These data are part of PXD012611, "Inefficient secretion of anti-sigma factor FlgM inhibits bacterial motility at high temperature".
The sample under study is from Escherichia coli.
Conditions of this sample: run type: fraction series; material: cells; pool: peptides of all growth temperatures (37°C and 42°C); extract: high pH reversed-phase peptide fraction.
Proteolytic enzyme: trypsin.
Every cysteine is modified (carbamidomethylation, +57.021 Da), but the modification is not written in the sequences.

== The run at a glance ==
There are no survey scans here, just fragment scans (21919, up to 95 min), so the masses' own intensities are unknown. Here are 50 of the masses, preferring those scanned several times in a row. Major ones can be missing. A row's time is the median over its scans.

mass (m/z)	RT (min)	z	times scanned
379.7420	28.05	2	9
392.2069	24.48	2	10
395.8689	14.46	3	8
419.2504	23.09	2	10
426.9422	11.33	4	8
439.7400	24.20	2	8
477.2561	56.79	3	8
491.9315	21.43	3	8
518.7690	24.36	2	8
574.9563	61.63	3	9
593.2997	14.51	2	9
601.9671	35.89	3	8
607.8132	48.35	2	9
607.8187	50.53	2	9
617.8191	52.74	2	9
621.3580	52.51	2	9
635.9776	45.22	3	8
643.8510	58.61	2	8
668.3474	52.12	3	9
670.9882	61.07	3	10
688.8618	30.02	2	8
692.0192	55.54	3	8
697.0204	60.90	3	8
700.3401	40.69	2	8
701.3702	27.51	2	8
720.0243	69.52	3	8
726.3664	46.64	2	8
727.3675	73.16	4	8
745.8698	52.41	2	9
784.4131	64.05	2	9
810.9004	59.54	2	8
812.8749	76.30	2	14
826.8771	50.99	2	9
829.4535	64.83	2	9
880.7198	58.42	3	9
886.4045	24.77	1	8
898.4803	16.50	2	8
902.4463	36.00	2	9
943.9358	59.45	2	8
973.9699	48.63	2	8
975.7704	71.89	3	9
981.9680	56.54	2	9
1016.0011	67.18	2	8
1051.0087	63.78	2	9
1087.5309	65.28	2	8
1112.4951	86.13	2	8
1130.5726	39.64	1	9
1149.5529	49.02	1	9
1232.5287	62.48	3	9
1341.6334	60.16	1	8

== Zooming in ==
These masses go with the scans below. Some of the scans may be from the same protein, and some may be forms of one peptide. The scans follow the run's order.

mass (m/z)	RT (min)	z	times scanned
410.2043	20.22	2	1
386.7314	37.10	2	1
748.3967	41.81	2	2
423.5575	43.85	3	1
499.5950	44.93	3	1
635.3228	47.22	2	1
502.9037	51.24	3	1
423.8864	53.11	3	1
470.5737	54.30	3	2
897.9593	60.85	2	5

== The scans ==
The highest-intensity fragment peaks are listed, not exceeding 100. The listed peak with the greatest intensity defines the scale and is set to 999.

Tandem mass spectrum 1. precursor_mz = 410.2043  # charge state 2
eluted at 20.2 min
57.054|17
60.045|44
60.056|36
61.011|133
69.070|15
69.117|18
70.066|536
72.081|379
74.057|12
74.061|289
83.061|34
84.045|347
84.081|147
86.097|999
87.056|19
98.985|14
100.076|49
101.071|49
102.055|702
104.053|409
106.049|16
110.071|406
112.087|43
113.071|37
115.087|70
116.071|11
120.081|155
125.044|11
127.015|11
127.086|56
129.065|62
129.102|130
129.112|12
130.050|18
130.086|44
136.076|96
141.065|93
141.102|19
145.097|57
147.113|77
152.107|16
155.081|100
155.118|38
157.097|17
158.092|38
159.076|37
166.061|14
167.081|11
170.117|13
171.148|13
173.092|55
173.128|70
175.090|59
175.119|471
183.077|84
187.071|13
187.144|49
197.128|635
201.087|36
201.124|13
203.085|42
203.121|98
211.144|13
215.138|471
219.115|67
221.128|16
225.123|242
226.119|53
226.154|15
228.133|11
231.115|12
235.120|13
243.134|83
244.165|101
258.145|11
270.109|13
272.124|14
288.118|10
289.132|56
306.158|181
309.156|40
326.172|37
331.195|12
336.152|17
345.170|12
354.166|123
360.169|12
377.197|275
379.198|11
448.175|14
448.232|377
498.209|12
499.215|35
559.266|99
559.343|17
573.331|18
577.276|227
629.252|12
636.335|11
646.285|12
Fragment assignments:
- y1, 175.119
- y2, 306.158
- y3, 377.197
- y4, 448.232
- y5, 577.276
- b2, 243.134
- y1-NH3, 158.092
- y2-NH3, 289.132
- y3-NH3, 360.169
- y5-H2O, 559.266
- b2-H2O, 225.123
- b3-H2O, 354.166
- a1, 102.055
- a2, 215.138
- int(EA-CO), 173.092
- int(AM-CO), 175.090
- int(EA-H2O), 183.077
- int(EA), 201.087
- int(AM), 203.085
- int(EAA), 272.124
- imm E-H2O, 84.045
- imm L/I, 86.097
- imm M, 104.053
- imm R-NH3, 112.087
- imm R, 129.112
Putative peptide: ELEAAMR [very strong, 99%]
Protein: Cysteine desulfurase IscS (iscS, P0A6B9)

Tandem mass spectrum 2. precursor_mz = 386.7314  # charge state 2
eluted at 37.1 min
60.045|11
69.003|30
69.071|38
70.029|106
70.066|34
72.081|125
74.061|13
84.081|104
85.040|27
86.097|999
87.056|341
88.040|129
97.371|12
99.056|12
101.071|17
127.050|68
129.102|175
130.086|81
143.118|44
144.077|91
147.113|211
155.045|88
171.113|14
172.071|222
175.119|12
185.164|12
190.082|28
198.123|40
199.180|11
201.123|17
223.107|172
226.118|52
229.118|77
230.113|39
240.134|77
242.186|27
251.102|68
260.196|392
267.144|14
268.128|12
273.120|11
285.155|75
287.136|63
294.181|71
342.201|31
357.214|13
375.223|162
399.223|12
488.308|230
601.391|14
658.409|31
Fragment assignments:
- y1, 147.113
- y2, 260.196
- y3, 375.223
- y4, 488.308
- y5, 601.391
- y6, 658.409
- b2, 172.071
- b3, 285.155
- y1-H2O, 129.102
- y1-NH3, 130.086
- y2-H2O, 242.186
- y3-H2O, 357.214
- b2-NH3, 155.045
- b3-H2O, 267.144
- b3-NH3, 268.128
- a1, 87.056
- a2, 144.077
- int(GI-CO), 143.118
- int(GI), 171.113
- int(ID-CO), 201.123
- int(ID), 229.118
- int(IID), 342.201
- int(GIID), 399.223
- imm K-NH3, 84.081
- imm L/I, 86.097
- imm D, 88.040
Putative peptide: NGIIDLK [very strong, 99%]
Protein: Cysteine desulfurase IscS (iscS, P0A6B9)

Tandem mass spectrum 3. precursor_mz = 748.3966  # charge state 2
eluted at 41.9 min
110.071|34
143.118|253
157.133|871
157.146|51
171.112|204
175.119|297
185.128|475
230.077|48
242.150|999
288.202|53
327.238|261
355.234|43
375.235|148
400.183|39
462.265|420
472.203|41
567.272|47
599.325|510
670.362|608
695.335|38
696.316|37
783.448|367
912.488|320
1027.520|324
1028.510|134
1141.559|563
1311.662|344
Fragment assignments:
- y1, 175.119
- y2, 288.202
- y3, 375.235
- y4, 462.265
- y5, 599.325
- y6, 670.362
- y7, 783.448
- y8, 912.488
- y9, 1027.520
- y10, 1141.559
- y12, 1311.662
- b2, 185.128
- b3, 242.150
- b4, 355.234
- b6-NH3, 567.272
- b7-H2O, 695.335
- b7-NH3, 696.316
- a2, 157.133
- a4, 327.238
- int(LG-CO), 143.118
- int(LG), 171.112
- int(ND), 230.077
- int(GLND), 400.183
- int(LNDE), 472.203
- imm H, 110.071
Putative peptide: ALGLNDELAHSSIR [very strong, 99%]
Protein: Cysteine desulfurase IscS (iscS, P0A6B9)

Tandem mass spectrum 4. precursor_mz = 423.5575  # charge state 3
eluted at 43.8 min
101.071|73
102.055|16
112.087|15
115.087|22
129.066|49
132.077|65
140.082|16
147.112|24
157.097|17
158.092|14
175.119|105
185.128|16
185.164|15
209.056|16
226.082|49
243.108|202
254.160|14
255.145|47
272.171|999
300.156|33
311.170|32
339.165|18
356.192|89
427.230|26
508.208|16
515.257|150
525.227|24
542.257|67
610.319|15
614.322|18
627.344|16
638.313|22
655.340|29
Fragment assignments:
- y1, 175.119
- y2, 272.171
- y5, 515.257
- y6, 614.322
- b2, 243.108
- b3, 356.192
- b4, 427.230
- b5, 542.257
- b6, 655.340
- y1-NH3, 158.092
- y2-H2O, 254.160
- y2-NH3, 255.145
- b2-NH3, 226.082
- b3-NH3, 339.165
- b5-NH3, 525.227
- b6-NH3, 638.313
- a6, 627.344
- int(GA), 129.066
- int(VG), 157.097
- int(IA), 185.128
- int(IAD), 300.156
- imm Q, 101.071
- imm R-NH3, 112.087
Putative peptide: NQIADLVGADPR [very strong, 99%]
Protein: Cysteine desulfurase IscS (iscS, P0A6B9)

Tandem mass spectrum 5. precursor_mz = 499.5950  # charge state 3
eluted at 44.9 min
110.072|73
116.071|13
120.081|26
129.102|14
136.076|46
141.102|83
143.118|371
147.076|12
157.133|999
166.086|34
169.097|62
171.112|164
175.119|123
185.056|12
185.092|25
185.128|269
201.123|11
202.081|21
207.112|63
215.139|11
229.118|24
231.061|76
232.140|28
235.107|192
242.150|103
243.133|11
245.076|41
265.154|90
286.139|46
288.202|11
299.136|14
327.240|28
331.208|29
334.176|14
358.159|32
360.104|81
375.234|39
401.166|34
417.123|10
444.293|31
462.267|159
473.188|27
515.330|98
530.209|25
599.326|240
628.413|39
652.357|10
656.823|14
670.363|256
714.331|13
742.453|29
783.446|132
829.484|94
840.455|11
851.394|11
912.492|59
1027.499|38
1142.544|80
Against scan 3, this peptide measures about 0.98 Da heavier. The peaks in common include that scan's y1, y2, y3, y4, y5, y6, y7 and y8. Moved by the same mass: scan 3's y10 to 1142.544.
Fragment assignments:
- y1, 175.119
- y2, 288.202
- y3, 375.234
- y4, 462.267
- y5, 599.326
- y6, 670.363
- y7, 783.446
- y8, 912.492
- y10, 1142.544
- y12 2+, 656.823
- b2, 185.128
- b3, 242.150
- b7, 714.331
- y6-H2O, 652.357
- a2, 157.133
- int(LG-CO), 143.118
- int(LG), 171.112
- int(SI), 201.123
- int(EL-CO), 215.139
- int(LN[+0.9840]), 229.118
- int(N[+0.9840]D), 231.061
- int(EL), 243.133
- int(DE), 245.076
- int(GLN[+0.9840]), 286.139
- int(DEL), 358.159
- int(N[+0.9840]DE), 360.104
- int(GLN[+0.9840]D), 401.166
- int(LN[+0.9840]DE), 473.188
- imm H, 110.072
Putative peptide: ALGLN[+0.9840]DELAHSSIR [very strong, 98%]
Protein: Cysteine desulfurase IscS (iscS, P0A6B9)

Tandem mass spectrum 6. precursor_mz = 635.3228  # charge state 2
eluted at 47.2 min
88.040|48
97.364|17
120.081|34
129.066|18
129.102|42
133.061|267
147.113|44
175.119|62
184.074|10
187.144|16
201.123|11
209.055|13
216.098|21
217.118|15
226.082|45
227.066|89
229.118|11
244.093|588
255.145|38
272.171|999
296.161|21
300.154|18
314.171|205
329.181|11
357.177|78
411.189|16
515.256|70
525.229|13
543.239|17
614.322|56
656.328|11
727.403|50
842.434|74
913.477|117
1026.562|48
Against scan 4, this peptide measures about 0.98 Da heavier. Recurring here: that scan's y1, y2, y5 and y6. Shifted by that mass: scan 4's b2 to 244.093, b3 to 357.177, b5 to 543.239, b6 to 656.328.
Fragment assignments:
- y1, 175.119
- y2, 272.171
- y5, 515.256
- y6, 614.322
- y7, 727.403
- y8, 842.434
- y9, 913.477
- y10, 1026.562
- b2, 244.093
- b3, 357.177
- b5, 543.239
- b6, 656.328
- y2-NH3, 255.145
- b2-H2O, 226.082
- b2-NH3, 227.066
- b4-NH3, 411.189
- b5-H2O, 525.229
- a1, 88.040
- a2, 216.098
- a3, 329.181
- int(GA), 129.066
- int(DL-CO), 201.123
- int(DL), 229.118
- int(IAD), 300.154
Putative peptide: N[+0.9840]QIADLVGADPR [strong, 85%]; or NQ[+0.9840]IADLVGADPR [very weak, 15%]
These differ only in where the modification sits.
Protein: Cysteine desulfurase IscS (iscS, P0A6B9)

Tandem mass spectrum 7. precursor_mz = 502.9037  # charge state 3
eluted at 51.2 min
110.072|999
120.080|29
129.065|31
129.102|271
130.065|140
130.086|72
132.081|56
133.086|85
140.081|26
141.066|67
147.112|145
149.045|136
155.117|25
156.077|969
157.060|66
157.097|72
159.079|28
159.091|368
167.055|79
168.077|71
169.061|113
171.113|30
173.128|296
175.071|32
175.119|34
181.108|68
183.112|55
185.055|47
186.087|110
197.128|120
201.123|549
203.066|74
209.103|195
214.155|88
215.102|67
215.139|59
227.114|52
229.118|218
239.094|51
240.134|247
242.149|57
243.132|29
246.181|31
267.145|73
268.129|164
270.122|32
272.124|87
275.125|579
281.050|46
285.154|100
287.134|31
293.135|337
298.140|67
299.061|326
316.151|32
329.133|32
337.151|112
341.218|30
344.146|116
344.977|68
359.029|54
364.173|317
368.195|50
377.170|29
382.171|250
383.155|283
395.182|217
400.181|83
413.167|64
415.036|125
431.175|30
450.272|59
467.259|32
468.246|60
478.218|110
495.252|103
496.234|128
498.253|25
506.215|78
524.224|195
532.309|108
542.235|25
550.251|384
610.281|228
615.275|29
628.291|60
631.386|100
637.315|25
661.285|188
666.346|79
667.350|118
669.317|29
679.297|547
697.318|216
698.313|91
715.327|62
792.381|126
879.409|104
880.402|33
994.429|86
Fragment assignments:
- y1, 156.077
- y2, 293.135
- y3, 364.173
- y4, 550.251
- y5, 679.297
- y6, 792.381
- y7, 879.409
- y8, 994.429
- b2, 186.087
- b3, 285.154
- b4, 400.181
- b6, 628.291
- b7, 715.327
- y2-H2O, 275.125
- y5-H2O, 661.285
- b2-H2O, 168.077
- b2-NH3, 169.061
- b3-H2O, 267.145
- b3-NH3, 268.129
- b4-H2O, 382.171
- b4-NH3, 383.155
- b5-H2O, 495.252
- b5-NH3, 496.234
- b6-H2O, 610.281
- b7-H2O, 697.318
- int(GV-CO), 129.102
- int(GV), 157.097
- int(SI-CO), 173.128
- int(N[+0.9840]S-CO), 175.071
- int(AH-CO), 181.108
- int(SI-H2O), 183.112
- int(N[+0.9840]S-H2O), 185.055
- int(SI), 201.123
- int(N[+0.9840]S), 203.066
- int(AH), 209.103
- int(VD), 215.102
- int(IE-CO), 215.139
- int(DL), 229.118
- int(IE), 243.132
- int(GVD), 272.124
- int(LN[+0.9840]S-H2O), 298.140
- int(LN[+0.9840]S), 316.151
- int(DLN[+0.9840]), 344.146
- int(WAH), 395.182
- int(DLN[+0.9840]S), 431.175
- int(EWAH), 524.224
- imm H, 110.072
- imm W, 159.091
Putative peptide: QGVDLN[+0.9840]SIEWAHH [very strong, 99%]
Protein: Cysteine desulfurase IscS (iscS, P0A6B9)

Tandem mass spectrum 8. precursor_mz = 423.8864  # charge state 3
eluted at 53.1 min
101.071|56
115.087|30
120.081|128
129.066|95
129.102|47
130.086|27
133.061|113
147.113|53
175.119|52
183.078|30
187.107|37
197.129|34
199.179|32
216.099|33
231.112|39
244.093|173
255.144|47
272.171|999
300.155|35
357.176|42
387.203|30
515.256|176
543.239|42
Same neutral mass as scan 6, in a different charge state, but 6 min later. Recurring here: scan 6's b2, b3, b5, y1, y2 and y5.
Fragment assignments:
- y1, 175.119
- y2, 272.171
- y5, 515.256
- b2, 244.093
- b3, 357.176
- b5, 543.239
- y2-NH3, 255.144
- a2, 216.099
- int(GA), 129.066
- int(IAD), 300.155
- imm Q, 101.071
Putative peptide: N[+0.9840]QIADLVGADPR [strong, 90%]; or NQ[+0.9840]IADLVGADPR [very weak, 10%]
These differ only in where the modification sits.
Protein: Cysteine desulfurase IscS (iscS, P0A6B9)

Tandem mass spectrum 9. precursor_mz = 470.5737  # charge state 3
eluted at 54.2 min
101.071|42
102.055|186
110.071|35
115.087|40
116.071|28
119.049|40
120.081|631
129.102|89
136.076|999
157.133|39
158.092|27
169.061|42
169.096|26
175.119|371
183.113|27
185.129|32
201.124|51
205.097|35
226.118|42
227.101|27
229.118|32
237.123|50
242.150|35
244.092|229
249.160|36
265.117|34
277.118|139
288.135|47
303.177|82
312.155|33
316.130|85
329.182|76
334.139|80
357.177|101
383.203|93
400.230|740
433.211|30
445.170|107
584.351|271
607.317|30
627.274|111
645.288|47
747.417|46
Fragment assignments:
- y1, 175.119
- y2, 303.177
- y3, 400.230
- y5, 584.351
- y6, 747.417
- b3, 334.139
- y1-NH3, 158.092
- y3-NH3, 383.203
- b2-H2O, 169.061
- b3-H2O, 316.130
- b4-H2O, 445.170
- b6-H2O, 645.288
- a1, 102.055
- int(LA-CO), 157.133
- int(AP), 169.096
- int(VT-H2O), 183.113
- int(LA), 185.129
- int(VT), 201.124
- int(GF), 205.097
- int(PQ), 226.118
- int(EV), 229.118
- int(TY-CO), 237.123
- int(TY), 265.117
- int(FE), 277.118
- int(GFEV), 433.211
- imm Q, 101.071
- imm F, 120.081
- imm Y, 136.076
Putative peptide: EGFEVTYLAPQR [very strong, 99%]
Protein: Cysteine desulfurase IscS (iscS, P0A6B9)

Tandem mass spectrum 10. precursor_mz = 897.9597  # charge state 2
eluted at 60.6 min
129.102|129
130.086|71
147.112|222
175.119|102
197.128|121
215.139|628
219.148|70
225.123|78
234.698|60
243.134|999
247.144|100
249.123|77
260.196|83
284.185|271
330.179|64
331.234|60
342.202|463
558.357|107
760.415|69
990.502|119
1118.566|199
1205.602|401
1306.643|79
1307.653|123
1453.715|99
Fragment assignments:
- y1, 147.112
- y2, 260.196
- y3, 331.234
- y5, 558.357
- y7, 760.415
- y9, 990.502
- y11, 1118.566
- y12, 1205.602
- y13, 1306.643
- y14, 1453.715
- b2, 243.134
- b3, 342.202
- y1-H2O, 129.102
- y1-NH3, 130.086
- b2-H2O, 225.123
- a2, 215.139
- int(VF-CO), 219.148
- int(VF), 247.144
- int(FT), 249.123
- y13 13C, 1307.653
Putative peptide: EIVFTSGATESDNLAIK [very strong, 99%]
Protein: Cysteine desulfurase IscS (iscS, P0A6B9)

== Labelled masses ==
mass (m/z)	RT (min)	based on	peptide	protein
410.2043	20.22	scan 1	ELEAAMR	iscS
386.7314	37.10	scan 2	NGIIDLK	iscS
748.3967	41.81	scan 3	ALGLNDELAHSSIR	iscS
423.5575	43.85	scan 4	NQIADLVGADPR	iscS
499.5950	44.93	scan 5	ALGLN[+0.9840]DELAHSSIR	iscS
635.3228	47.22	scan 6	N[+0.9840]QIADLVGADPR (site uncertain)	iscS
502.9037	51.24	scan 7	QGVDLN[+0.9840]SIEWAHH	iscS
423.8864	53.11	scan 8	N[+0.9840]QIADLVGADPR (site uncertain)	iscS
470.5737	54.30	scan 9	EGFEVTYLAPQR	iscS
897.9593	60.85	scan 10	EIVFTSGATESDNLAIK	iscS

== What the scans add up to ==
- Scans 1, 2, 3, 4, 5, 6, 7, 8, 9 and 10: 7 peptides of Cysteine desulfurase IscS (iscS, P0A6B9). These scans cover residues 56-84, 117-142, 341-354 and 392-404 of its 404 residues.